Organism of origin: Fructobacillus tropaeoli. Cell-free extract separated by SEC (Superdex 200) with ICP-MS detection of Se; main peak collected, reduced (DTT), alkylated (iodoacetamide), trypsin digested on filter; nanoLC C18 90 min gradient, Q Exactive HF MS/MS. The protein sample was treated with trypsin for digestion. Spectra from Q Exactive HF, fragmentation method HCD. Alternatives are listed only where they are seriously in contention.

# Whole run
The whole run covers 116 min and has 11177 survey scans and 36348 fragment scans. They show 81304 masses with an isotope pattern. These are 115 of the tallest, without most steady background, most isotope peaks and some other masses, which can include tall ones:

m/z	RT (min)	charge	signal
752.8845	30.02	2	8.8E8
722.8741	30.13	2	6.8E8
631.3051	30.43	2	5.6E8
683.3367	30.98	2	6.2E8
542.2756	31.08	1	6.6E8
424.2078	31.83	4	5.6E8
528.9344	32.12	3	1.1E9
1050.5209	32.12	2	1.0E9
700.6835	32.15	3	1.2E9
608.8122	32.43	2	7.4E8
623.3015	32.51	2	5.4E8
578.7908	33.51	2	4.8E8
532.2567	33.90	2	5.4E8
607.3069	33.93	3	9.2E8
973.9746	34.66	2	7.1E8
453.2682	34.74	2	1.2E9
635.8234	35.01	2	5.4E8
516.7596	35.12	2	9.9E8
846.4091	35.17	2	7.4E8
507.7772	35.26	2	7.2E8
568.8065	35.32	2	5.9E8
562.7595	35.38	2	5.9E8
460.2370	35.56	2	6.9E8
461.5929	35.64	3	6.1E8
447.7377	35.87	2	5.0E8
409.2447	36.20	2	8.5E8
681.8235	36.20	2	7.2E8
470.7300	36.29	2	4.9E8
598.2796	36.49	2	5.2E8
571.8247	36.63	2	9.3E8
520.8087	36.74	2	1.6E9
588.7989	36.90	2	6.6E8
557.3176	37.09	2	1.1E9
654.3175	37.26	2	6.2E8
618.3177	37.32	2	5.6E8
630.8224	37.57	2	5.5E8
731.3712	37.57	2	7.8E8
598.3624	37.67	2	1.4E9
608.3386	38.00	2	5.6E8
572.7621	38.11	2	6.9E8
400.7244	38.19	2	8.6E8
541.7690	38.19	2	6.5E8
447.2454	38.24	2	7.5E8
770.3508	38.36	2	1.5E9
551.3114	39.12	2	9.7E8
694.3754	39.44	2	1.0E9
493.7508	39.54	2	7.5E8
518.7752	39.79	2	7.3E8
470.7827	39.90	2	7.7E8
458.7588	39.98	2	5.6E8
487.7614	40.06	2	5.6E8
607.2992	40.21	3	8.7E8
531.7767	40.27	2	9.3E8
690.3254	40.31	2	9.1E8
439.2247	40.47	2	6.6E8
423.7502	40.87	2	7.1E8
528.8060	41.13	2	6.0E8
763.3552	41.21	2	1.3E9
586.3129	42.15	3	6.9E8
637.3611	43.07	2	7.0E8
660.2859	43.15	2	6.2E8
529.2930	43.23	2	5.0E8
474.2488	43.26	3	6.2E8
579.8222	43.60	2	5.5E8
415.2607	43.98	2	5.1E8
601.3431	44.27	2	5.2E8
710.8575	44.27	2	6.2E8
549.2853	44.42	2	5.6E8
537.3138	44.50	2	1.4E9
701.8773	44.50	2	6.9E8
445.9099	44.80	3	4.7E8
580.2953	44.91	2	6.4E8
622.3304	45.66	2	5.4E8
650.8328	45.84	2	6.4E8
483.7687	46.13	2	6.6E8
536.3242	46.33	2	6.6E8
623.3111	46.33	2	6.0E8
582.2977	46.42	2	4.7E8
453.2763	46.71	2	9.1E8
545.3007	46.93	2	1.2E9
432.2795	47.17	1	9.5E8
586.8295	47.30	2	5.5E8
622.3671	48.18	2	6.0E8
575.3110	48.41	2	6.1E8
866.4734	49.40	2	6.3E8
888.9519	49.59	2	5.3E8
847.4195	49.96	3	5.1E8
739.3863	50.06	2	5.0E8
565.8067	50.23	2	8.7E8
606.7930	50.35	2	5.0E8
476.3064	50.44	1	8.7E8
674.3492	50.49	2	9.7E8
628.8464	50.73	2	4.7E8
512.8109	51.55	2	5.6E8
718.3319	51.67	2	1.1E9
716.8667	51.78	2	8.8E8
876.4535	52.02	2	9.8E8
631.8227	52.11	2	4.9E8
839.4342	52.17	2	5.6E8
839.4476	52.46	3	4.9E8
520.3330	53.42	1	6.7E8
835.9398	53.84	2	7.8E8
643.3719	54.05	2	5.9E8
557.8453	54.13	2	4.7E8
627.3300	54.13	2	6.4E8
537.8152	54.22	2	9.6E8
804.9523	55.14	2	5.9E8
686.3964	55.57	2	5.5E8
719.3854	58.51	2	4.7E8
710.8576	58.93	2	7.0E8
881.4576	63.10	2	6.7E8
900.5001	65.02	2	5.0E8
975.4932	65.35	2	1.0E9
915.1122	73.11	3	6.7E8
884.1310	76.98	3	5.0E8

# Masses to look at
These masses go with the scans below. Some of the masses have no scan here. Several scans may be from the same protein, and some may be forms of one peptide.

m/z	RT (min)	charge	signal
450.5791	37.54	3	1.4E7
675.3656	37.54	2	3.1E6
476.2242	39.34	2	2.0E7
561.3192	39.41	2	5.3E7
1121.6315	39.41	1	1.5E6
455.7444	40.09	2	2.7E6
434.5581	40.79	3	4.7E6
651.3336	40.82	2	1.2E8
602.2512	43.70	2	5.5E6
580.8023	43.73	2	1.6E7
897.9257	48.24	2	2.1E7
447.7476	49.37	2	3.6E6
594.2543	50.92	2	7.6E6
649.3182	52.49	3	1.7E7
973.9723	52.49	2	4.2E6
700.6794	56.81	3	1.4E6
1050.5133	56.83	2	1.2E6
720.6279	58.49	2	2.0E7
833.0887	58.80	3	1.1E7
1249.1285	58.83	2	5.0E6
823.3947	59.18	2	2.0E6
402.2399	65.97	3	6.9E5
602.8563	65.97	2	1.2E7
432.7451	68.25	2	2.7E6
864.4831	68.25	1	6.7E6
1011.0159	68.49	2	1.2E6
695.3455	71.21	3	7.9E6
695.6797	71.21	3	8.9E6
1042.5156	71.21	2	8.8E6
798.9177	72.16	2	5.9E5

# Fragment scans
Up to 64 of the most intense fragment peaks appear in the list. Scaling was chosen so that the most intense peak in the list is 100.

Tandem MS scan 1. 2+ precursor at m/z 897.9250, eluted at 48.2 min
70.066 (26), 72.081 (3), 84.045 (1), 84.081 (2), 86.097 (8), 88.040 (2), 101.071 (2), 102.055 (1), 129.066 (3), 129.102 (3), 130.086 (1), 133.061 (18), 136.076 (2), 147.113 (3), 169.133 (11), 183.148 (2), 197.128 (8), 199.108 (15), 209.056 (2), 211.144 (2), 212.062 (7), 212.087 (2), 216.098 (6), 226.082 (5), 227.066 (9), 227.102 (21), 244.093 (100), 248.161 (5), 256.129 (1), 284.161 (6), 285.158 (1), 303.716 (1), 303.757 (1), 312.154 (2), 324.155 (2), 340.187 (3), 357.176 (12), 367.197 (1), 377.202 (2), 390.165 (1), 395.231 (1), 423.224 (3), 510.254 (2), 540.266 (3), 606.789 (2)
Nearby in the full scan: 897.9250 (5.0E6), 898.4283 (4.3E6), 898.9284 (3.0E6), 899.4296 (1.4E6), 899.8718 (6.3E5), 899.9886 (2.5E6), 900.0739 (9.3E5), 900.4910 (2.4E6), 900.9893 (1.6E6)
Matched peaks: 70.066 (imm P); 72.081 (imm V); 84.045 (imm E-H2O); 84.081 (imm K-NH3); 86.097 (imm L/I); 88.040 (a1); 101.071 (imm Q); 102.055 (imm E); 129.102 (y1-H2O); 130.086 (y1-NH3); 136.076 (imm Y); 147.113 (y1); 169.133 (internal-PV-CO); 183.148 (internal-LP-CO); 197.128 (internal-PV); 199.108 (internal-PE-CO); 211.144 (internal-LP); 216.098 (a2); 226.082 (b2-H2O); 227.066 (b2-NH3); 227.102 (internal-PE); 244.093 (b2); 248.161 (y2); 284.161 (internal-PVS); 324.155 (internal-PEP); 340.187 (internal-LPE); 357.176 (b3); 377.202 (y3); 390.165 (internal-PYE); 423.224 (internal-PEPV); 510.254 (internal-PEPVS); 540.266 (y4); 606.789 (y10++)
Rank 1: DQLPEPVSPYEYETK
Probability correct: 99%
Other possibilities: none
From: Gluconate kinase (FTRO_0030910, A0A3F3GYL8)

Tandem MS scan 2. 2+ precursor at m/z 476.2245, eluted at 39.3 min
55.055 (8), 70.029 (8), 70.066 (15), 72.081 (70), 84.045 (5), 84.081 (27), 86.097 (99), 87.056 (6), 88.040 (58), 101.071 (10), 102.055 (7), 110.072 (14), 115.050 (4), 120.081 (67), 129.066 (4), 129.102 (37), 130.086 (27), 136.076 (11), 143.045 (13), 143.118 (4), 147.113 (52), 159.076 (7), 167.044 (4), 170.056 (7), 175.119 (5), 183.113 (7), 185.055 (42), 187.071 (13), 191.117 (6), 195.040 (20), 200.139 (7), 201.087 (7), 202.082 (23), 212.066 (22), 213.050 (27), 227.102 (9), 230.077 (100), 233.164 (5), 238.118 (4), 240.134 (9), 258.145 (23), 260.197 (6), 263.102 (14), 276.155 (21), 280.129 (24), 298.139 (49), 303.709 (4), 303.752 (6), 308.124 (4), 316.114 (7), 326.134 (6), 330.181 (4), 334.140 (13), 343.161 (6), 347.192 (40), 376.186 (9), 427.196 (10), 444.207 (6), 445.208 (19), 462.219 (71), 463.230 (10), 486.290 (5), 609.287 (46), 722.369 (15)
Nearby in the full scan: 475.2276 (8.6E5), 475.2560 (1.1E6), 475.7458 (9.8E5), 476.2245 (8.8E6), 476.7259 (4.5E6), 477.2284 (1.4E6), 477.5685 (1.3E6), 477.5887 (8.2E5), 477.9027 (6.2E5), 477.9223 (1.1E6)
Matched peaks: 84.045 (imm E-H2O); 84.081 (imm K-NH3); 86.097 (imm L/I); 87.056 (imm N); 88.040 (a1); 102.055 (imm E); 120.081 (imm F); 129.102 (y1-H2O); 130.086 (y1-NH3); 147.113 (y1); 159.076 (internal-DA-CO); 187.071 (internal-DA); 201.087 (internal-AE); 202.082 (a2); 212.066 (b2-H2O); 213.050 (b2-NH3); 230.077 (b2); 258.145 (y2-H2O); 263.102 (internal-FD); 276.155 (y2); 316.114 (internal-DAE); 326.134 (b3-NH3); 334.140 (internal-FDA); 343.161 (b3); 347.192 (y3); 376.186 (internal-LFD); 444.207 (y4-H2O); 462.219 (y4); 609.287 (y5); 722.369 (y6)
Rank 1: DNLFDAEK
Probability correct: 99%
Other possibilities: none
From: Gluconate kinase (FTRO_0030910, A0A3F3GYL8)

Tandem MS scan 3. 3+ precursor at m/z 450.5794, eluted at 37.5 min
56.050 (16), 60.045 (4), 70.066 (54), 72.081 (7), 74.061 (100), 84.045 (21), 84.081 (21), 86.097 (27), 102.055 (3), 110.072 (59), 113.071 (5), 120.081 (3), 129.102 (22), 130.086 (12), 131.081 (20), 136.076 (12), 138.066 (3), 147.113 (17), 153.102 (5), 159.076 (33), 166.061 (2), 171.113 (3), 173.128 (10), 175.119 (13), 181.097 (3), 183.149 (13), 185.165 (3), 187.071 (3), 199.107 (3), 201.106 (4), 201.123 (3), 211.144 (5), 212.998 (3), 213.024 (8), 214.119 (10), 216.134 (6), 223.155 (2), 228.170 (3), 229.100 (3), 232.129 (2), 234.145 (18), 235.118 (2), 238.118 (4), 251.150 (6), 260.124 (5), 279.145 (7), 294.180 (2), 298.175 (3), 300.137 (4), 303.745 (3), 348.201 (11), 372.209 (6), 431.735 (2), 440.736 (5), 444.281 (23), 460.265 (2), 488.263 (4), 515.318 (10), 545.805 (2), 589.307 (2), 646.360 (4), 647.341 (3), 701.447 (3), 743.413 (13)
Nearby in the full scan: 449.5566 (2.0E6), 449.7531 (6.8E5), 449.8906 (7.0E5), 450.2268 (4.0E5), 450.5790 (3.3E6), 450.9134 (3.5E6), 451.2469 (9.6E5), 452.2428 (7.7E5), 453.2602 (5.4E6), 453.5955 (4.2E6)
Matched peaks: 60.045 (imm S); 70.066 (imm P); 74.061 (y1++); 84.081 (imm K-NH3); 86.097 (imm L/I); 110.072 (imm H); 129.102 (y1-H2O); 130.086 (y1-NH3); 131.081 (a2); 147.113 (y1); 159.076 (b2); 171.113 (internal-TP-CO); 173.128 (internal-LS-CO); 181.097 (internal-TP-H2O); 183.149 (internal-PI-CO); 199.107 (internal-TP); 201.106 (internal-PM-CO); 201.123 (internal-LS); 211.144 (internal-PI); 216.134 (y2-H2O); 223.155 (internal-IH-CO); 229.100 (internal-PM); 232.129 (a3); 234.145 (y2); 235.118 (internal-HP); 251.150 (internal-IH); 260.124 (b3); 298.175 (internal-PLS); 300.137 (internal-PMA); 348.201 (internal-PIH); 372.209 (y7++); 431.735 (y8-H2O++); 440.736 (y8++); 444.281 (y4); 515.318 (y5); 545.805 (y10++); 589.307 (b6-H2O); 646.360 (y6); 743.413 (y7)
Rank 1: TGTPIHPMAPLSK
Probability correct: 99%
Other possibilities: none
From: Gluconate kinase (FTRO_0030910, A0A3F3GYL8)

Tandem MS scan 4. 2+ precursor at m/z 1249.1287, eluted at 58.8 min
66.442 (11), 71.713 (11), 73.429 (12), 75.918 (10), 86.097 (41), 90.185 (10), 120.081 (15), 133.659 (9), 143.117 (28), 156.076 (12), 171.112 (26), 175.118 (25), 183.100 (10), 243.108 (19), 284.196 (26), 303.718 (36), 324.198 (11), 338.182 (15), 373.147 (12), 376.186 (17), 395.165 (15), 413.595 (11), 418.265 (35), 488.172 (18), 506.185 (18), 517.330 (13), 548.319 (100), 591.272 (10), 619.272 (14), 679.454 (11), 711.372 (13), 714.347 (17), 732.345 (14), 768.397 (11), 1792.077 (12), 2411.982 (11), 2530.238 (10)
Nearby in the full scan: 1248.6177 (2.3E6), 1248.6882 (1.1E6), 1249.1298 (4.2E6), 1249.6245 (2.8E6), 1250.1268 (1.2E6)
Matched peaks: 86.097 (imm L/I); 120.081 (imm F); 143.117 (a2); 171.112 (b2); 175.118 (y1); 243.108 (internal-QN); 284.196 (b3); 338.182 (y2); 376.186 (internal-LFD); 506.185 (internal-FDDQ); 548.319 (y4); 711.372 (y5); 768.397 (y6)
Rank 1: AVLFDDQNQVVAQSNVGYPLYR at M+1
Probability correct: 80%
Other possibilities: none
From: Gluconate kinase (FTRO_0030910, A0A3F3GYL8), if the peptide is right

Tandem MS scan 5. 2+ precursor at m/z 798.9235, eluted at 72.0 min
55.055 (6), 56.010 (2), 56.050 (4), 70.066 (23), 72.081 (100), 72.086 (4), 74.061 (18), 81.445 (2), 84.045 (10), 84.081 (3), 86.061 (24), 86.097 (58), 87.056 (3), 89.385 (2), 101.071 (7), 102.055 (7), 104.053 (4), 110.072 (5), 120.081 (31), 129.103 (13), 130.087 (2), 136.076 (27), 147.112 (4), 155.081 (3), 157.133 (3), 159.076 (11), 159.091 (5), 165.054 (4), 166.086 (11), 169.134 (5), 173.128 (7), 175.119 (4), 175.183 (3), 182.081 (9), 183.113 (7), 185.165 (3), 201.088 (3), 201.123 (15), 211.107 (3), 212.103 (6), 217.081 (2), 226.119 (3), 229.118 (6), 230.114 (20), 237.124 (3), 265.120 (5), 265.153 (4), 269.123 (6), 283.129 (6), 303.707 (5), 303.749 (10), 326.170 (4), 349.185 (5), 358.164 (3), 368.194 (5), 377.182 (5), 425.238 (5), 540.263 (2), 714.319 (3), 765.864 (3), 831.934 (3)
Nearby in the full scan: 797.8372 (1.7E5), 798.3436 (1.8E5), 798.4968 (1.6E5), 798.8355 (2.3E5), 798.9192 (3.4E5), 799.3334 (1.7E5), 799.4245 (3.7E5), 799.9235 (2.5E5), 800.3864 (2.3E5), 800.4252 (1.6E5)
Matched peaks: no ion series assigned
Rank 1: none found

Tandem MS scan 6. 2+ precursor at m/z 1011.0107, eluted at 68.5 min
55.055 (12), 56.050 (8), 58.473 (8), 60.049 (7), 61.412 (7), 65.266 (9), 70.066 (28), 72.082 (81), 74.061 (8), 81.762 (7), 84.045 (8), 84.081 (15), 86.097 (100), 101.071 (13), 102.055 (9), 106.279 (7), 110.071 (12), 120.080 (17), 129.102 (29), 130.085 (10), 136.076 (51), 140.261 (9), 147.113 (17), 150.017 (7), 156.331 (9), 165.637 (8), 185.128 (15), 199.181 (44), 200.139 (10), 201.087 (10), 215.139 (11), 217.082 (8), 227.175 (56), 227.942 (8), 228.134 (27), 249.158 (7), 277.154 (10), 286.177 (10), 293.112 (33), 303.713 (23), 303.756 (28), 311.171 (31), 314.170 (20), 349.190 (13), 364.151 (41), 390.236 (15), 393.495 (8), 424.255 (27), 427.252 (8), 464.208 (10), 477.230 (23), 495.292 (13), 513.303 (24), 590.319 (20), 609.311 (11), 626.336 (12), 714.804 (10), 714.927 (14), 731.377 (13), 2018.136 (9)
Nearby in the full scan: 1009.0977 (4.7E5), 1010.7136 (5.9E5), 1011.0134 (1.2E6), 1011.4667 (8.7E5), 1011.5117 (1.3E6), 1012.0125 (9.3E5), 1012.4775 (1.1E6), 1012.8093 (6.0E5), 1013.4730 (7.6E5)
Matched peaks: 70.066 (imm P); 74.061 (imm T); 84.045 (imm E-H2O); 84.081 (imm K-NH3); 86.097 (imm L/I); 102.055 (imm E); 129.102 (y1-H2O); 130.085 (y1-NH3); 136.076 (imm Y); 147.113 (y1); 199.181 (a2); 227.175 (b2); 314.170 (internal-EAI); 349.190 (y3); 364.151 (internal-YEA); 390.236 (b3); 477.230 (internal-LYEA); 590.319 (b5); 731.377 (y7)
Rank 1: LLYEAIETIDEGPLDAMK
Probability correct: 90%
Other possibilities: none
From: Permease component (PhnE) (R53137_KAKDMLNK_00801, A0ABN9YU39)

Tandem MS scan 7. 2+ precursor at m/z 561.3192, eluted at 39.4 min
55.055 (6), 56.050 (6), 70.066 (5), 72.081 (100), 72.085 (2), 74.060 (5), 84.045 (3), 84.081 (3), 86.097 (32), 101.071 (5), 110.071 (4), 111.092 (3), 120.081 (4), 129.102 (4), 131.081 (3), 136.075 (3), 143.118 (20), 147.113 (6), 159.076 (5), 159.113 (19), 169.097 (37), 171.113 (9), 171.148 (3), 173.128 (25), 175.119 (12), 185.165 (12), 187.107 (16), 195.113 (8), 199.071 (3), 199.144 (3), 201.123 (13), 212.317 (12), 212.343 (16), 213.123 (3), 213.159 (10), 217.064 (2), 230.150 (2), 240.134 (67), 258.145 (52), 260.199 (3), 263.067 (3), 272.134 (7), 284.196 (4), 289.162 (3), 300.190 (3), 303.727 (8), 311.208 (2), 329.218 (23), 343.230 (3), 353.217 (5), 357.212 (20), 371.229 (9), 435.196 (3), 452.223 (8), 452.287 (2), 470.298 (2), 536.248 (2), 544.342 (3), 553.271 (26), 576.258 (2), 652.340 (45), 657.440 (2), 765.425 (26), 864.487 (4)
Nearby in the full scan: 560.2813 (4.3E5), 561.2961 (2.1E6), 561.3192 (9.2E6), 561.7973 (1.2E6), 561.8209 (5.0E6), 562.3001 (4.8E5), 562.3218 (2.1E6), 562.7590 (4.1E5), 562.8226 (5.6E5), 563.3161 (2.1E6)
Matched peaks: 72.081 (imm V); 74.060 (imm T); 86.097 (imm L/I); 131.081 (internal-SA-CO); 136.075 (imm Y); 143.118 (internal-AV-CO); 159.076 (internal-SA); 159.113 (a2); 169.097 (b2-H2O); 171.113 (internal-AV); 173.128 (internal-VT-CO); 175.119 (y1); 185.165 (internal-VI-CO); 187.107 (b2); 201.123 (internal-VT); 213.159 (internal-VI); 230.150 (a3); 240.134 (b3-H2O); 258.145 (b3); 272.134 (y2-NH3); 284.196 (internal-AVI); 289.162 (y2); 329.218 (a4); 357.212 (b4); 371.229 (internal-SAVI); 435.196 (y3-NH3); 452.223 (y3); 452.287 (b5-H2O); 470.298 (b5); 536.248 (y4-NH3); 553.271 (y4); 652.340 (y5); 765.425 (y6); 864.487 (y7)
Rank 1: VSAVIVTYNR
Probability correct: 99%
Other possibilities: none
From: GT2 family (WcaE) (R53137_KAKDMLNK_00479, A0ABN9YQT5)

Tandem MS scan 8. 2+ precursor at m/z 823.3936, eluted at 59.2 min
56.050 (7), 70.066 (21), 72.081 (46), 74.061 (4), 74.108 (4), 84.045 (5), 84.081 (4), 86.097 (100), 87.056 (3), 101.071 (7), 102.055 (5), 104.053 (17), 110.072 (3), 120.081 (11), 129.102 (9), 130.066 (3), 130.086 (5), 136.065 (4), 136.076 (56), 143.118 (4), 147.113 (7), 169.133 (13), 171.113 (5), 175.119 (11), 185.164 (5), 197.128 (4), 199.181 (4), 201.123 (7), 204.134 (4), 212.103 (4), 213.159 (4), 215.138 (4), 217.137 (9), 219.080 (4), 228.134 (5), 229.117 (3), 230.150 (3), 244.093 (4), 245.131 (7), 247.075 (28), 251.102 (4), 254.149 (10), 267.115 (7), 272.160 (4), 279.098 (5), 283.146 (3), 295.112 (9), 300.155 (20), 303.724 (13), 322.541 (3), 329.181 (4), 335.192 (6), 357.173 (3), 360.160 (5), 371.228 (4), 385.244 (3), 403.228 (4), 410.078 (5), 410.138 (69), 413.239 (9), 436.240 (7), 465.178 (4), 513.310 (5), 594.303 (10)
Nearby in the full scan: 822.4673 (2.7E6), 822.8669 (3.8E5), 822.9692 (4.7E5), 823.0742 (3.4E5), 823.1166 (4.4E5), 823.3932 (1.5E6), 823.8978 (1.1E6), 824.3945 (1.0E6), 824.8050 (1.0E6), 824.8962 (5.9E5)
Matched peaks: 74.061 (imm T); 84.081 (imm K-NH3); 86.097 (imm L/I); 104.053 (imm M); 129.102 (y1-H2O); 130.086 (y1-NH3); 136.076 (imm Y); 143.118 (internal-IG-CO); 147.113 (y1); 171.113 (internal-IG); 201.123 (internal-ID-CO); 217.137 (internal-MI-CO); 219.080 (a2); 229.117 (internal-ID); 230.150 (y2-H2O); 245.131 (internal-MI); 247.075 (b2); 251.102 (internal-DY-CO); 254.149 (internal-LGT-H2O); 267.115 (internal-YM-CO); 272.160 (internal-LGT); 279.098 (internal-DY); 295.112 (internal-YM); 335.192 (y3); 410.138 (b3); 436.240 (y4)
Rank 1: MDYMIGIDLGTTSTK
Probability correct: 90%
Other possibilities: none
From: Gluconate kinase (FTRO_0030910, A0A3F3GYL8)

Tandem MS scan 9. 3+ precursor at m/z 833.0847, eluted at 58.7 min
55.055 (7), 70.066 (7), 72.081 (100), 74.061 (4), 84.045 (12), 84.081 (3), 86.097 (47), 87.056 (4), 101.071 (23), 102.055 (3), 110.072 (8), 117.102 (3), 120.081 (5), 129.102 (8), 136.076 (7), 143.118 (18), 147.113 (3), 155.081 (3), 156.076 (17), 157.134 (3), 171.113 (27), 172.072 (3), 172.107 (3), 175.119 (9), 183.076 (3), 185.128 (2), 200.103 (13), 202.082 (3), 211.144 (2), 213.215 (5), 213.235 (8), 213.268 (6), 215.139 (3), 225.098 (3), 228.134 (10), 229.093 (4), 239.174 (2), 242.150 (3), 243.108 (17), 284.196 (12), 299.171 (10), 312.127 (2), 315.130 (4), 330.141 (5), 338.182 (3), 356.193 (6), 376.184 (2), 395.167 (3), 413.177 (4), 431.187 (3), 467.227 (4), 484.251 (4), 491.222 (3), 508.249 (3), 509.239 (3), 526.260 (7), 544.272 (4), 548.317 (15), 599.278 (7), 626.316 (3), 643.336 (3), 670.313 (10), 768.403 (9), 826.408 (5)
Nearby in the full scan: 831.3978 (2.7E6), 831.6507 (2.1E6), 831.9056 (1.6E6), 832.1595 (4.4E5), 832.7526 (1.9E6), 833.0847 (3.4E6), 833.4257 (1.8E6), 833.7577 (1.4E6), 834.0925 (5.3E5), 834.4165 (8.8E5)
Matched peaks: no ion series assigned
Rank 1: unknown

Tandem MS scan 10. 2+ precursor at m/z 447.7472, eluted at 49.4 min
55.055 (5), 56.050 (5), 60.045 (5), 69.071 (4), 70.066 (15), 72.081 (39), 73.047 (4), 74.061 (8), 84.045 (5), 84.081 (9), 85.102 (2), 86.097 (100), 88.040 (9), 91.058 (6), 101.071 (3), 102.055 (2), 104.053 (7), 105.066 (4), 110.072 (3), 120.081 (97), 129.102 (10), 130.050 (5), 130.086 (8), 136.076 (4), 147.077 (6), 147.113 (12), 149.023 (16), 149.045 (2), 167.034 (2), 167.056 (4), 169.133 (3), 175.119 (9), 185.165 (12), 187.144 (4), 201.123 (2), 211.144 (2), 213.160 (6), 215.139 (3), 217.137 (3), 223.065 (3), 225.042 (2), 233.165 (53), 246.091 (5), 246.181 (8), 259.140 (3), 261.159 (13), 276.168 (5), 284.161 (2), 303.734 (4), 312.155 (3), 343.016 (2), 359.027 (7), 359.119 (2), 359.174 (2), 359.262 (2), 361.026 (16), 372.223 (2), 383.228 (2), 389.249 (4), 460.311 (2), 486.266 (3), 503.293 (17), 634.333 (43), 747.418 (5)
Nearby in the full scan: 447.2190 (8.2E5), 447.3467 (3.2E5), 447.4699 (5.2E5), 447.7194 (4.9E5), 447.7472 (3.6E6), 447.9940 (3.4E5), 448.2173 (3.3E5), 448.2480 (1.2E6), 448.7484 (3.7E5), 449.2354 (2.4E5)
Matched peaks: 74.061 (imm T); 86.097 (imm L/I); 104.053 (imm M); 120.081 (imm F); 175.119 (y1); 187.144 (internal-LT-CO); 215.139 (internal-LT); 233.165 (a2); 246.091 (internal-MN); 259.140 (y2-NH3); 261.159 (b2); 276.168 (y2); 359.174 (internal-LMN); 372.223 (y3-NH3); 389.249 (y3); 486.266 (y4-NH3); 503.293 (y4); 634.333 (y5); 747.418 (y6)
Rank 1: FLMNLTR
Probability correct: 99%
Other possibilities: none
From: Permease component (PhnE) (R53137_KAKDMLNK_00801, A0ABN9YU39)

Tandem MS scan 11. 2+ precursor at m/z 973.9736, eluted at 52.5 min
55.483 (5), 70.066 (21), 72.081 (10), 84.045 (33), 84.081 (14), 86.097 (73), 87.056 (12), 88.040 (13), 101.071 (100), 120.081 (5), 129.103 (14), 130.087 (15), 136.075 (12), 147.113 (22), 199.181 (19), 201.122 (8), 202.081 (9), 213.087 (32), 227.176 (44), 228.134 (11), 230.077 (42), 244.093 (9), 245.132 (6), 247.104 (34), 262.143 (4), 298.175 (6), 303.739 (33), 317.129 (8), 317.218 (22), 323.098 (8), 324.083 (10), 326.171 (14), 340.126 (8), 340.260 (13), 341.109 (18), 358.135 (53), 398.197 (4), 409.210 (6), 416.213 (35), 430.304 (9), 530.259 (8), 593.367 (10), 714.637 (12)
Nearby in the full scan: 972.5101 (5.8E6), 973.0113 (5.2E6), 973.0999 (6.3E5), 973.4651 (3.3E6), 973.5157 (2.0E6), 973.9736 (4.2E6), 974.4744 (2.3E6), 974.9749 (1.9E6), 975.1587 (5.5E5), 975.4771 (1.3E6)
Matched peaks: 70.066 (imm P); 84.045 (imm Q-NH3); 84.081 (imm K-NH3); 86.097 (imm L/I); 87.056 (a1); 88.040 (imm D); 101.071 (imm Q); 129.103 (y1-H2O); 130.087 (y1-NH3); 136.075 (imm Y); 147.113 (y1); 202.081 (a2); 230.077 (b2); 317.218 (y3); 326.171 (internal-PDI); 340.126 (b3-H2O); 341.109 (b3-NH3); 358.135 (b3); 430.304 (y4); 593.367 (y5)
Rank 1: NDQPDIYNNAAHYLGIK at M+1
Probability correct: 90%
Other possibilities: none
From: Gluconate kinase (FTRO_0030910, A0A3F3GYL8)

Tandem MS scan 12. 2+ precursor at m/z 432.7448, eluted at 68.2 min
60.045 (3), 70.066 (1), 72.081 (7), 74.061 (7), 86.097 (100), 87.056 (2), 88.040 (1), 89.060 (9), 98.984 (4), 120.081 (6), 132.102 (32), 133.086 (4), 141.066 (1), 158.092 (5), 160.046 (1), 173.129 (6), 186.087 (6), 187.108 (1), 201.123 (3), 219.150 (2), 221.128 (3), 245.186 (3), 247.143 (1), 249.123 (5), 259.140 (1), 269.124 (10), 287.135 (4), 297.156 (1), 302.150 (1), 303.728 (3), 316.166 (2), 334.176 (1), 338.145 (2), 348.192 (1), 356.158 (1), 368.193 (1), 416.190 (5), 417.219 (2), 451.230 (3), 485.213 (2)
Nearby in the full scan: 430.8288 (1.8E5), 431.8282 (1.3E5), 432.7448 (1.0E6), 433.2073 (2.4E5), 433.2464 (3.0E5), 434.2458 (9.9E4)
Matched peaks: 60.045 (imm S); 72.081 (imm V); 74.061 (imm T); 86.097 (imm L/I); 87.056 (a1); 120.081 (imm F); 132.102 (y1); 158.092 (a2); 173.129 (internal-SL-CO); 186.087 (b2); 187.108 (internal-VS); 201.123 (internal-SL); 219.150 (internal-FV-CO); 221.128 (internal-TF-CO); 245.186 (y2); 247.143 (internal-FV); 249.123 (internal-TF); 259.140 (a3); 269.124 (b3-H2O); 287.135 (b3); 316.166 (internal-FVS-H2O); 334.176 (internal-FVS); 348.192 (internal-TFV); 416.190 (b4-H2O)
Rank 1: NATFVSLL
Probability correct: 90%
Other possibilities: none
From: GT2 family (WcaE) (R53137_KAKDMLNK_00479, A0ABN9YQT5)

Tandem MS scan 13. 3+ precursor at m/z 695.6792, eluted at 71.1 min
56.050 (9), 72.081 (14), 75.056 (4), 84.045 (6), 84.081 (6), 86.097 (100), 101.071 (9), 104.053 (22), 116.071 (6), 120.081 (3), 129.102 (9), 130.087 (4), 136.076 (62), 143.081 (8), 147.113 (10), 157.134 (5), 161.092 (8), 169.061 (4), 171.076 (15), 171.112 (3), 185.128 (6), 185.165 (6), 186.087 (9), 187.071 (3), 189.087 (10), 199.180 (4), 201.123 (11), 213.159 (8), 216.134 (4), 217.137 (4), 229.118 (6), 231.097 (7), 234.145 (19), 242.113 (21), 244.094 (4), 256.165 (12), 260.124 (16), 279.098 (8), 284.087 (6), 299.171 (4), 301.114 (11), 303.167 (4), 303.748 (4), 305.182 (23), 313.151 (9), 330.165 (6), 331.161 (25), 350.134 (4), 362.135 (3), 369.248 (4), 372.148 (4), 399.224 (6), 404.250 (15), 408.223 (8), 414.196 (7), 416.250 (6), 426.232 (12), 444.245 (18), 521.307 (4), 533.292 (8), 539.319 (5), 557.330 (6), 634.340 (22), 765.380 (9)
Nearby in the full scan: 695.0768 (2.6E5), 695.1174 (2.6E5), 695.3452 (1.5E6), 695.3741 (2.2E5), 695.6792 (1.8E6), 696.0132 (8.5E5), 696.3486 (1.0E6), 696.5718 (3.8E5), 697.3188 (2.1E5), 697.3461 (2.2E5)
Matched peaks: 72.081 (imm V); 84.045 (imm E-H2O); 84.081 (imm K-NH3); 86.097 (imm L/I); 101.071 (imm Q); 104.053 (imm M); 129.102 (y1-H2O); 130.087 (y1-NH3); 136.076 (imm Y); 143.081 (internal-AA); 147.113 (y1); 157.134 (internal-AL-CO); 161.092 (a2); 171.076 (b2-H2O); 171.112 (internal-LG); 185.128 (internal-AL); 186.087 (internal-GQ); 187.071 (internal-DA); 189.087 (b2); 201.123 (internal-DL-CO); 216.134 (y2-H2O); 229.118 (internal-DL); 231.097 (internal-TE); 234.145 (y2); 242.113 (b3-H2O); 244.094 (internal-QD); 256.165 (internal-AAL); 260.124 (b3); 279.098 (internal-YD); 299.171 (internal-LGQ); 301.114 (internal-GQD); 303.167 (a4); 305.182 (y3); 313.151 (b4-H2O); 330.165 (internal-TEV); 331.161 (b4); 350.134 (internal-DAY); 362.135 (internal-MTE); 369.248 (internal-AALL); 372.148 (internal-GQDA); 404.250 (y4); 414.196 (internal-LGQD); 416.250 (a5); 426.232 (b5-H2O); 444.245 (b5); 533.292 (y5); 539.319 (b6-H2O); 557.330 (b6); 634.340 (y6); 765.380 (y7)
Rank 1: STAALLGQDAYDLMTEVASK at M+1
Probability correct: 99%
Other possibilities: none
From: Gluconate kinase (FTRO_0030910, A0A3F3GYL8)

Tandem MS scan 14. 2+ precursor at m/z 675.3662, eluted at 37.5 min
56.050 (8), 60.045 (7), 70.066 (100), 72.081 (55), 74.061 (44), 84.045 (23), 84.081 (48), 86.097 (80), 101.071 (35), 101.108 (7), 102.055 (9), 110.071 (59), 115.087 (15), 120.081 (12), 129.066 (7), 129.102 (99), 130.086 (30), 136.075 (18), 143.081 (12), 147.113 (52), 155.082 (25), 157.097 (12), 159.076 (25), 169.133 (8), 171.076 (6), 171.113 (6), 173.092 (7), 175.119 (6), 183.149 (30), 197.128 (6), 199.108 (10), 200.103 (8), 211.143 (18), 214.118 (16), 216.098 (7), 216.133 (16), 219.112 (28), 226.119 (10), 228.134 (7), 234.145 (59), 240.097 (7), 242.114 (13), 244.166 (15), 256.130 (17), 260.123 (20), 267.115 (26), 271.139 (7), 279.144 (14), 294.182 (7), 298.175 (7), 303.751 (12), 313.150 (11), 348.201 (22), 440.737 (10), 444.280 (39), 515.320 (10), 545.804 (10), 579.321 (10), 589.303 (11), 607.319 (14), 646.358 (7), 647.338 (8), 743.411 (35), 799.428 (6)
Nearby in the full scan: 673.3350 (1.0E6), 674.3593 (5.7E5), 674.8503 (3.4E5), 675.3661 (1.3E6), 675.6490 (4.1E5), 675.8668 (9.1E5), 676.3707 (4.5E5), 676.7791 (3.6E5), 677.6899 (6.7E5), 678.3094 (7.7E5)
The same neutral mass as scan 3, in a different charge state and at about the same time. The peaks in common include scan 3's y1, y2, y4, y5, y6, y7, y8++ and y10++.
Matched peaks: 60.045 (imm S); 70.066 (imm P); 74.061 (a1); 84.081 (imm K-NH3); 86.097 (imm L/I); 101.108 (imm K); 110.071 (imm H); 129.102 (y1-H2O); 130.086 (y1-NH3); 147.113 (y1); 159.076 (b2); 171.113 (internal-TP-CO); 183.149 (internal-PI-CO); 199.108 (internal-TP); 211.143 (internal-PI); 216.133 (y2-H2O); 234.145 (y2); 242.114 (b3-H2O); 256.130 (internal-GTP); 260.123 (b3); 298.175 (internal-PLS); 348.201 (internal-PIH); 440.737 (y8++); 444.280 (y4); 515.320 (y5); 545.804 (y10++); 579.321 (a6); 589.303 (b6-H2O); 607.319 (b6); 646.358 (y6); 743.411 (y7)
Rank 1: TGTPIHPMAPLSK
Probability correct: 99%
Other possibilities: none
From: Gluconate kinase (FTRO_0030910, A0A3F3GYL8)

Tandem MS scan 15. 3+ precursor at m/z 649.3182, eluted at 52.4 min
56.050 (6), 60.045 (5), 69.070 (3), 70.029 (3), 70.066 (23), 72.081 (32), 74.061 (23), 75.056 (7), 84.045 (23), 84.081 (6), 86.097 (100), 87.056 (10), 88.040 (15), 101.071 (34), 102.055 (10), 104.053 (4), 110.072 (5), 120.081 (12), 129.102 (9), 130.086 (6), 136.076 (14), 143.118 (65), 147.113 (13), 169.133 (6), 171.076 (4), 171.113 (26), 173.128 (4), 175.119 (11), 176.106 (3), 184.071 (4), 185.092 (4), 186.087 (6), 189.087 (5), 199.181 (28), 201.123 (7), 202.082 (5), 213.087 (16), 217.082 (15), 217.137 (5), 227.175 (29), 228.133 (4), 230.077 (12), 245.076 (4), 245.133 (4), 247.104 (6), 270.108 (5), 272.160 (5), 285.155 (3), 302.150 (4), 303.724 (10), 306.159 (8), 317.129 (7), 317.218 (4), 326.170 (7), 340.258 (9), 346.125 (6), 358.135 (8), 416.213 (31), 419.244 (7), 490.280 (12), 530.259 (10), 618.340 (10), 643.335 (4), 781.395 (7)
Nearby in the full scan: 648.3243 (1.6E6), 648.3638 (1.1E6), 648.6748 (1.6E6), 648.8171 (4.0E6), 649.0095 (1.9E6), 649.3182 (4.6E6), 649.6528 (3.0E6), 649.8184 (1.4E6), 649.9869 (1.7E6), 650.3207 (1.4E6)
Matched peaks: 70.066 (imm P); 74.061 (y1++); 84.045 (imm Q-NH3); 84.081 (imm K-NH3); 86.097 (imm L/I); 87.056 (a1); 88.040 (imm D); 101.071 (imm Q); 110.072 (imm H); 129.102 (y1-H2O); 130.086 (y1-NH3); 136.076 (imm Y); 147.113 (y1); 202.082 (a2); 230.077 (b2); 317.218 (y3); 326.170 (internal-PDI); 358.135 (b3)
Rank 1: NDQPDIYNNAAHYLGIK
Probability correct: 85%
Other possibilities: none
From: Gluconate kinase (FTRO_0030910, A0A3F3GYL8)

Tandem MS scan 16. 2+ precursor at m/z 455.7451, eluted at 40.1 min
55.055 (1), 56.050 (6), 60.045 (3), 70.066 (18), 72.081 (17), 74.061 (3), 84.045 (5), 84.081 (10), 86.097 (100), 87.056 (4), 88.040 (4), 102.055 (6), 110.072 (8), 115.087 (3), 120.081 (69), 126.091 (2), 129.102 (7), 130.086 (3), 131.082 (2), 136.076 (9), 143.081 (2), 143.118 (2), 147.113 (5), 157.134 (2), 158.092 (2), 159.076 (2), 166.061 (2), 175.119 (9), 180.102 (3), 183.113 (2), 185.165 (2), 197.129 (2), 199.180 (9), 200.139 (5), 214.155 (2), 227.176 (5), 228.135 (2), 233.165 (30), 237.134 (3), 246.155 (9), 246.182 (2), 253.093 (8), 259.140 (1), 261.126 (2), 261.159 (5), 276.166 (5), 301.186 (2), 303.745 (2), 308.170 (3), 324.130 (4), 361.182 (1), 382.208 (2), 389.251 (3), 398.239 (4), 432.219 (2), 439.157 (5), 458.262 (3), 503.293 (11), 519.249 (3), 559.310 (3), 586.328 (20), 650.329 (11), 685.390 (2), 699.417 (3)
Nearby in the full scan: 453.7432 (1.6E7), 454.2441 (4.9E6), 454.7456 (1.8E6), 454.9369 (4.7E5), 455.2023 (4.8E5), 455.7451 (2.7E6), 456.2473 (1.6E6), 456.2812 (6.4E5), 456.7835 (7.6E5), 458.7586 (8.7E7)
Relative to scan 10, this peptide measures about 16.00 Da heavier. The peaks in common include that scan's b2, y1, y2, y3 and y4. Moved by the same mass: scan 10's y5 to 650.329.
Matched peaks: 74.061 (imm T); 86.097 (imm L/I); 87.056 (imm N); 120.081 (imm F); 158.092 (y1-NH3); 175.119 (y1); 200.139 (internal-NL-CO); 228.135 (internal-NL); 233.165 (a2); 259.140 (y2-NH3); 261.126 (internal-LM(ox)); 261.159 (b2); 276.166 (y2); 382.208 (y6++); 389.251 (y3); 503.293 (y4); 586.328 (y5-CH4SO); 650.329 (y5); 699.417 (y6-CH4SO)
Rank 1: FLM(ox)NLTR
Probability correct: 99%
Other possibilities: none
From: Permease component (PhnE) (R53137_KAKDMLNK_00801, A0ABN9YU39)

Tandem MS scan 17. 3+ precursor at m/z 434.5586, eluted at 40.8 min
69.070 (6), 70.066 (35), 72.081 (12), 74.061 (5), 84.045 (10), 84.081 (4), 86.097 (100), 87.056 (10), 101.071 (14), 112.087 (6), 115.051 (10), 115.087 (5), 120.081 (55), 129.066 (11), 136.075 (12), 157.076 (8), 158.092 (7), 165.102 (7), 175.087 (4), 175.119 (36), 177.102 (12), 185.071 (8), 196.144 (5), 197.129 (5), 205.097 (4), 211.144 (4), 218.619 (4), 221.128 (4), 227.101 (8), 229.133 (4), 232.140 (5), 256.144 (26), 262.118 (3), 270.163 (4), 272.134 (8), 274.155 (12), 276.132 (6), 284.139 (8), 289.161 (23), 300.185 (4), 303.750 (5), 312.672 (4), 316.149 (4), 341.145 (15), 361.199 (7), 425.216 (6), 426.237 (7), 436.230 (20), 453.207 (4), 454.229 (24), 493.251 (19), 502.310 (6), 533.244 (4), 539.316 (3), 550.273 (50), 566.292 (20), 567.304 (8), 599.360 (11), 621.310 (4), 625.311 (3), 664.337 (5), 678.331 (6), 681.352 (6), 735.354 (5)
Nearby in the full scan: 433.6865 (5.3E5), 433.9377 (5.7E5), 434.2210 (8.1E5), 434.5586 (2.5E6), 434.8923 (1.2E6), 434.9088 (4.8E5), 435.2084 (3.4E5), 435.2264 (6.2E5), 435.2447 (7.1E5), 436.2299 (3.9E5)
Matched peaks: 70.066 (imm P); 84.045 (imm E-H2O); 86.097 (imm L/I); 87.056 (imm N); 101.071 (internal-GA-CO); 112.087 (imm R-NH3); 115.051 (internal-GG); 120.081 (imm F); 129.066 (internal-GA); 158.092 (y1-NH3); 175.119 (y1); 177.102 (internal-GF-CO); 205.097 (internal-GF); 211.144 (b2); 218.619 (y3++); 227.101 (internal-PE); 262.118 (internal-FN); 272.134 (y2-NH3); 289.161 (y2); 341.145 (internal-PEN); 426.237 (a4); 436.230 (y3); 454.229 (b4); 493.251 (y4); 533.244 (y5-NH3); 550.273 (y5); 621.310 (y6); 678.331 (y7); 681.352 (b7); 735.354 (y8)
Rank 1: LPENIGGAGGFNR
Probability correct: 99%
Other possibilities: none
From: GT2 family (WcaE) (R53137_KAKDMLNK_00479, A0ABN9YQT5)

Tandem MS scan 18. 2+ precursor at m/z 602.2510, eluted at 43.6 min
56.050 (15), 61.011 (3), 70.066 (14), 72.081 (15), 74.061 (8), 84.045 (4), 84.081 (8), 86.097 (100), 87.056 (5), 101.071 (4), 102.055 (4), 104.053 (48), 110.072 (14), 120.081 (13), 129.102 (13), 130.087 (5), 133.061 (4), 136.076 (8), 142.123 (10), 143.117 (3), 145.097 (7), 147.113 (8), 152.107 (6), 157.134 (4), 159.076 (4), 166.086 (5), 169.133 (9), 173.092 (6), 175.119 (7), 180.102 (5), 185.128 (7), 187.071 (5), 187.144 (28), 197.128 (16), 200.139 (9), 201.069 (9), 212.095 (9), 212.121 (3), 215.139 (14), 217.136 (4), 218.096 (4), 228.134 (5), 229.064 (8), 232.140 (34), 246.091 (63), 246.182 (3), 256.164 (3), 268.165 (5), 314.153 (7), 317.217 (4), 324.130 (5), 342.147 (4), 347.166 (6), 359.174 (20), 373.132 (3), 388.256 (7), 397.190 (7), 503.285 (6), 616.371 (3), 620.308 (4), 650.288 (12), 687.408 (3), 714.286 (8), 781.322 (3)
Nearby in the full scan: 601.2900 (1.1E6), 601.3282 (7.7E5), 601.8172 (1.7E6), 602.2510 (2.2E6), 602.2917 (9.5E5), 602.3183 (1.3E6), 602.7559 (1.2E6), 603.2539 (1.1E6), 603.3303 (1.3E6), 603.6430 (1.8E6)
Matched peaks: 86.097 (imm L/I); 87.056 (imm N); 104.053 (imm M); 136.076 (imm Y); 175.119 (y1); 200.139 (internal-NL-CO); 218.096 (a2); 228.134 (internal-NL); 229.064 (b2-NH3); 232.140 (y2); 246.091 (b2); 342.147 (b3-NH3); 347.166 (y3); 359.174 (b3); 650.288 (y6-CH4SO); 714.286 (y6)
Rank 1: MNLMGYM(ox)N(deam)GR
Probability correct: 98%
Other possibilities: none
From: GT2 family (WcaE) (R53137_KAKDMLNK_00479, A0ABN9YQT5)

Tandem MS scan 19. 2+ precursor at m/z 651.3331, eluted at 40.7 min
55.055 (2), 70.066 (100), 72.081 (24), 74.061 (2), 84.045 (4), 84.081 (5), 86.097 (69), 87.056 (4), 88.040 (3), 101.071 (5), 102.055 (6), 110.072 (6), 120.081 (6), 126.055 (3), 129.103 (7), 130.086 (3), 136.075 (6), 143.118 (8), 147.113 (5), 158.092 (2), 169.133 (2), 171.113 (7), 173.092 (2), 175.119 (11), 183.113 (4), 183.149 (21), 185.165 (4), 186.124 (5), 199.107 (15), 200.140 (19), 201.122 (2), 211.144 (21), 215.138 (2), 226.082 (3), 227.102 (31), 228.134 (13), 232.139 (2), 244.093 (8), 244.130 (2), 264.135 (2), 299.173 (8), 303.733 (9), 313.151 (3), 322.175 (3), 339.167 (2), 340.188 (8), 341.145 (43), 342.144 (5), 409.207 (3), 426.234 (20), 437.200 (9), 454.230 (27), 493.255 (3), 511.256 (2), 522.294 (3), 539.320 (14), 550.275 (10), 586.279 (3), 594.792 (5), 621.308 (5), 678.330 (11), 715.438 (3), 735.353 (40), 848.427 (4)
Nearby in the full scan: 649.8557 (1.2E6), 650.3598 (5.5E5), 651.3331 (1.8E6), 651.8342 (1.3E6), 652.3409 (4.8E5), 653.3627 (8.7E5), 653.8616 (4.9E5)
Same neutral mass as scan 17, in a different charge state and at about the same time. Recurring here: that scan's b2, b4, y1, y4, y5, y6, y7 and y8.
Matched peaks: 70.066 (imm P); 84.045 (imm E-H2O); 86.097 (imm L/I); 87.056 (imm N); 102.055 (imm E); 120.081 (imm F); 143.118 (internal-IG-CO); 158.092 (y1-NH3); 171.113 (internal-IG); 175.119 (y1); 183.149 (a2); 199.107 (internal-PE-CO); 200.140 (internal-NI-CO); 211.144 (b2); 226.082 (internal-EN-H2O); 227.102 (internal-PE); 228.134 (internal-NI); 244.093 (internal-EN); 299.173 (internal-IGGA); 322.175 (b3-H2O); 340.188 (b3); 341.145 (internal-PEN); 426.234 (a4); 437.200 (b4-NH3); 454.230 (b4); 493.255 (y4); 550.275 (y5); 586.279 (y12-NH3++); 594.792 (y12++); 621.308 (y6); 678.330 (y7); 735.353 (y8); 848.427 (y9)
Rank 1: LPENIGGAGGFNR
Probability correct: 99%
Other possibilities: none
From: GT2 family (WcaE) (R53137_KAKDMLNK_00479, A0ABN9YQT5)

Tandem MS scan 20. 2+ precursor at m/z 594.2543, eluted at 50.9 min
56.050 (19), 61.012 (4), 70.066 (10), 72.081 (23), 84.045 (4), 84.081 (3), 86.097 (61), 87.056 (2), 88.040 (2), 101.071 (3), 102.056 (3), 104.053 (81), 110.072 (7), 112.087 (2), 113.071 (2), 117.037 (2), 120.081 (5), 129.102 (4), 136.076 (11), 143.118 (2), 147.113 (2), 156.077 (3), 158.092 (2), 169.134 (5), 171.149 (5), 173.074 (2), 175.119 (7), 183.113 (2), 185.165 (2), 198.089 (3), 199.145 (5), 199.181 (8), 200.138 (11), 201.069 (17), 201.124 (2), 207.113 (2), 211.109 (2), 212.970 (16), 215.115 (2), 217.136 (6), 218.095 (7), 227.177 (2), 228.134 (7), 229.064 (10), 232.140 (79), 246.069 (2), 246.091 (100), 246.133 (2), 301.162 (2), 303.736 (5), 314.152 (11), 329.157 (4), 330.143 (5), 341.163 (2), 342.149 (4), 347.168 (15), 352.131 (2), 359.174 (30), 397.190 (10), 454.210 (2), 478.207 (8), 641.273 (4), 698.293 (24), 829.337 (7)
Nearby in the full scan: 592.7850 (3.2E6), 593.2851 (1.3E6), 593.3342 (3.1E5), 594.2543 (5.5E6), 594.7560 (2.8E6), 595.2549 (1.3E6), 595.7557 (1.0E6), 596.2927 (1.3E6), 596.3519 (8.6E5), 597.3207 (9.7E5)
Against scan 18, this peptide measures about 15.99 Da lighter. The peaks in common include that scan's b2, b3, y1, y2 and y3. Moved by the same mass: scan 18's y6 to 698.293.
Matched peaks: 86.097 (imm L/I); 87.056 (imm N); 104.053 (imm M); 112.087 (imm R-NH3); 136.076 (imm Y); 158.092 (y1-NH3); 175.119 (y1); 200.138 (internal-NL-CO); 215.115 (y2-NH3); 218.095 (a2); 228.134 (internal-NL); 229.064 (b2-NH3); 232.140 (y2); 246.091 (b2); 329.157 (y3-H2O); 330.143 (y3-NH3); 341.163 (b3-H2O); 342.149 (b3-NH3); 347.168 (y3); 352.131 (internal-MGY); 359.174 (b3); 478.207 (y4); 641.273 (y5); 698.293 (y6); 829.337 (y7)
Rank 1: MNLMGYMN(deam)GR
Probability correct: 99%
Other possibilities: none
From: GT2 family (WcaE) (R53137_KAKDMLNK_00479, A0ABN9YQT5)

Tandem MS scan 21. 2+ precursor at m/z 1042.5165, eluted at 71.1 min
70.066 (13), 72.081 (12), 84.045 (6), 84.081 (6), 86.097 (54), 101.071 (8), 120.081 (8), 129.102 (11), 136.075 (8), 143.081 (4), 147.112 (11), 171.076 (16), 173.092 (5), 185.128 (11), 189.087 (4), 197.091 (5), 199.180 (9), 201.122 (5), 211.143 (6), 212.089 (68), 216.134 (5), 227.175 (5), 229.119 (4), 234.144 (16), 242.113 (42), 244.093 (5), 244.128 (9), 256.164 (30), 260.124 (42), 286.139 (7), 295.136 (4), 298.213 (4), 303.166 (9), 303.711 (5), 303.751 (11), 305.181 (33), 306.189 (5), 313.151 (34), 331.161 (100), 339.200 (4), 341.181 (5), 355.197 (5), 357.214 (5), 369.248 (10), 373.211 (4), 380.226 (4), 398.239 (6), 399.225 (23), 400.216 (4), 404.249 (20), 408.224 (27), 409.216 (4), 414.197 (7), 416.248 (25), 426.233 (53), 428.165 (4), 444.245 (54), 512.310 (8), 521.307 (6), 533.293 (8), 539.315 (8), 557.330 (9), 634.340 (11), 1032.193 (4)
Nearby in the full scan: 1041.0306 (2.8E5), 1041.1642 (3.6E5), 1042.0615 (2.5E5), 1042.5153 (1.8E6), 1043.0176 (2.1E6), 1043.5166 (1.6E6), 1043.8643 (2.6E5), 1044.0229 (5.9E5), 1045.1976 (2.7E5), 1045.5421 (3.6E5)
Matched peaks: 72.081 (imm V); 84.045 (imm E-H2O); 84.081 (imm K-NH3); 86.097 (imm L/I); 101.071 (imm Q); 129.102 (y1-H2O); 136.075 (imm Y); 143.081 (internal-AA); 147.112 (y1); 171.076 (b2-H2O); 173.092 (internal-TA); 185.128 (internal-AL); 189.087 (b2); 199.180 (internal-LL-CO); 201.122 (internal-DL-CO); 216.134 (y2-H2O); 227.175 (internal-LL); 229.119 (internal-DL); 234.144 (y2); 242.113 (b3-H2O); 244.093 (internal-QD); 244.128 (internal-TAA); 256.164 (internal-AAL); 260.124 (b3); 298.213 (internal-ALL); 303.166 (a4); 305.181 (y3); 313.151 (b4-H2O); 331.161 (b4); 357.214 (internal-TAAL); 369.248 (internal-AALL); 404.249 (y4); 414.197 (internal-LGQD); 416.248 (a5); 426.233 (b5-H2O); 444.245 (b5); 533.293 (y5); 539.315 (b6-H2O); 557.330 (b6); 634.340 (y6)
Rank 1: STAALLGQDAYDLMTEVASK
Probability correct: 99%
Other possibilities: none
From: Gluconate kinase (FTRO_0030910, A0A3F3GYL8)

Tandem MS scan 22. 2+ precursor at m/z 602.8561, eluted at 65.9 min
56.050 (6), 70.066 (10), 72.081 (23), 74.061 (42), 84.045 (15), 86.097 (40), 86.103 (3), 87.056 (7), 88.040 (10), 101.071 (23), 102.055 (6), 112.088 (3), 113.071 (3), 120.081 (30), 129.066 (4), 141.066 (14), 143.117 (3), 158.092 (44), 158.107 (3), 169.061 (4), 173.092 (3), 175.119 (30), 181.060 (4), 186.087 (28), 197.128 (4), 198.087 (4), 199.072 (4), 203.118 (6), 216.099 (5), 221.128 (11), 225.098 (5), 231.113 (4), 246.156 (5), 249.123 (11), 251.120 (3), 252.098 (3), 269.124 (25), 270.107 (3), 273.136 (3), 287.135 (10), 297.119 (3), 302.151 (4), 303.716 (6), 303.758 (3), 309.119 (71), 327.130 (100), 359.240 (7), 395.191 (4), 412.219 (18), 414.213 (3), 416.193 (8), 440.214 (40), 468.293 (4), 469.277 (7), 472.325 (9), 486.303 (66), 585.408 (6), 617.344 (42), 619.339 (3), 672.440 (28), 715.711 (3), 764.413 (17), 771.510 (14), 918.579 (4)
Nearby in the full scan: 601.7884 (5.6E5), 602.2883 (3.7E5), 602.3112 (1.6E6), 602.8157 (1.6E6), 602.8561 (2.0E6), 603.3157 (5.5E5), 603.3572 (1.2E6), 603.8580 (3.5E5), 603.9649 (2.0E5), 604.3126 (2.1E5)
Against scan 12, the neutral mass is about 340.22 Da heavier. Recurring here: scan 12's b2 and b3. Shifted by that mass: that scan's y1 to 472.325 (y4 here), y2 to 585.408 (y5 here).
Matched peaks: 72.081 (imm V); 74.061 (imm T); 86.097 (imm L/I); 87.056 (a1); 112.088 (imm R-NH3); 120.081 (imm F); 158.092 (a2); 169.061 (b2-NH3); 175.119 (y1); 186.087 (b2); 246.156 (y2); 269.124 (b3-H2O); 270.107 (b3-NH3); 287.135 (b3); 359.240 (y3); 416.193 (b4-H2O); 472.325 (y4); 585.408 (y5); 672.440 (y6); 771.510 (y7); 918.579 (y8)
Rank 1: NATFVSLLLAR
Probability correct: 99%
Other possibilities: none
From: GT2 family (WcaE) (R53137_KAKDMLNK_00479, A0ABN9YQT5)

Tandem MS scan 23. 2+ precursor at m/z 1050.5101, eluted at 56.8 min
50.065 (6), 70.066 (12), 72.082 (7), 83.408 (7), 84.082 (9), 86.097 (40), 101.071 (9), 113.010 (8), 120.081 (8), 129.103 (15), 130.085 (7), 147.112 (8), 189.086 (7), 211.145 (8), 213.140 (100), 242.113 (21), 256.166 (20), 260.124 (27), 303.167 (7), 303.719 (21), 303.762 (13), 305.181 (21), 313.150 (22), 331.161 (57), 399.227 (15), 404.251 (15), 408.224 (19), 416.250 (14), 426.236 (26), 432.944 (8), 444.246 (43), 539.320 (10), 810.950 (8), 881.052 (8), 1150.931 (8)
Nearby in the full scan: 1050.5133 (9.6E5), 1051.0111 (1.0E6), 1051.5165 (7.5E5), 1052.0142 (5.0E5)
Compared with scan 21, the neutral mass is about 15.99 Da heavier. The peaks in common include that scan's b2, b3, b4, b5, y1, y3 and y4.
Matched peaks: 72.082 (imm V); 84.082 (imm K-NH3); 86.097 (imm L/I); 101.071 (imm Q); 129.103 (y1-H2O); 130.085 (y1-NH3); 147.112 (y1); 189.086 (b2); 242.113 (b3-H2O); 256.166 (internal-AAL); 260.124 (b3); 303.167 (a4); 305.181 (y3); 313.150 (b4-H2O); 331.161 (b4); 404.251 (y4); 416.250 (a5); 426.236 (b5-H2O); 444.246 (b5); 539.320 (b6-H2O)
Rank 1: STAALLGQDAYDLM(ox)TEVASK
Probability correct: 90%
Other possibilities: none
From: Gluconate kinase (FTRO_0030910, A0A3F3GYL8)

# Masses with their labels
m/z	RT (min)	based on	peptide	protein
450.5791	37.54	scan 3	TGTPIHPMAPLSK	Gluconate kinase (A0A3F3GYL8)
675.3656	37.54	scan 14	TGTPIHPMAPLSK	Gluconate kinase (A0A3F3GYL8)
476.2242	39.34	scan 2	DNLFDAEK	Gluconate kinase (A0A3F3GYL8)
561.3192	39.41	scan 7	VSAVIVTYNR	GT2 family (WcaE) (A0ABN9YQT5)
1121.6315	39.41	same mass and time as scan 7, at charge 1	VSAVIVTYNR	GT2 family (WcaE) (A0ABN9YQT5)
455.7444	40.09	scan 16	FLM(ox)NLTR	Permease component (PhnE) (A0ABN9YU39)
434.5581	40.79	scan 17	LPENIGGAGGFNR	GT2 family (WcaE) (A0ABN9YQT5)
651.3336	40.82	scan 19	LPENIGGAGGFNR	GT2 family (WcaE) (A0ABN9YQT5)
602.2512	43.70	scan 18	MNLMGYM(ox)N(deam)GR	GT2 family (WcaE) (A0ABN9YQT5)
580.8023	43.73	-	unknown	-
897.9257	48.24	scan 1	DQLPEPVSPYEYETK	Gluconate kinase (A0A3F3GYL8)
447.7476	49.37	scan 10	FLMNLTR	Permease component (PhnE) (A0ABN9YU39)
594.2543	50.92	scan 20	MNLMGYMN(deam)GR	GT2 family (WcaE) (A0ABN9YQT5)
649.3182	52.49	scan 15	NDQPDIYNNAAHYLGIK	Gluconate kinase (A0A3F3GYL8)
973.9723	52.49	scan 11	NDQPDIYNNAAHYLGIK at M+1	Gluconate kinase (A0A3F3GYL8)
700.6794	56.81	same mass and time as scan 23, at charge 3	STAALLGQDAYDLM(ox)TEVASK	Gluconate kinase (A0A3F3GYL8)
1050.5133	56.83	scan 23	STAALLGQDAYDLM(ox)TEVASK	Gluconate kinase (A0A3F3GYL8)
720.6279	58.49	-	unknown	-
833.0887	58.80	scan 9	unknown	-
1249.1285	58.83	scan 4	AVLFDDQNQVVAQSNVGYPLYR at M+1 (uncertain)	Gluconate kinase (A0A3F3GYL8), if the peptide is right
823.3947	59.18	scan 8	MDYMIGIDLGTTSTK	Gluconate kinase (A0A3F3GYL8)
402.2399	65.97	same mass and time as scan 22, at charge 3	NATFVSLLLAR	GT2 family (WcaE) (A0ABN9YQT5)
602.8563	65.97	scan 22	NATFVSLLLAR	GT2 family (WcaE) (A0ABN9YQT5)
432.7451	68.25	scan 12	NATFVSLL	GT2 family (WcaE) (A0ABN9YQT5)
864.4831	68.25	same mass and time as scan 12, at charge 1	NATFVSLL	GT2 family (WcaE) (A0ABN9YQT5)
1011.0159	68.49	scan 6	LLYEAIETIDEGPLDAMK	Permease component (PhnE) (A0ABN9YU39)
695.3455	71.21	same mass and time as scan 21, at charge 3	STAALLGQDAYDLMTEVASK	Gluconate kinase (A0A3F3GYL8)
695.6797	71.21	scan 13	STAALLGQDAYDLMTEVASK at M+1	Gluconate kinase (A0A3F3GYL8)
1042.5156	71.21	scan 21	STAALLGQDAYDLMTEVASK	Gluconate kinase (A0A3F3GYL8)
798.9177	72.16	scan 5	unknown	-

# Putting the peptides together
- Scans 1, 2, 3, 8, 11, 13, 14, 15, 21 and 23: 6 peptides of Gluconate kinase (FTRO_0030910, A0A3F3GYL8). These scans cover residues 1-15, 126-138, 144-160, 204-218 and 310-337 of its 512 residues. Scan 4 may belong here too.
- Scans 6, 10 and 16: 2 peptides of Permease component (PhnE) (R53137_KAKDMLNK_00801, A0ABN9YU39). These scans cover residues 109-115 and 152-169 of its 259 residues.
- Scans 7, 12, 17, 18, 19, 20 and 22: 5 peptides of GT2 family (WcaE) (R53137_KAKDMLNK_00479, A0ABN9YQT5). These scans cover residues 7-16, 64-76, 134-143 and 157-167 of its 301 residues.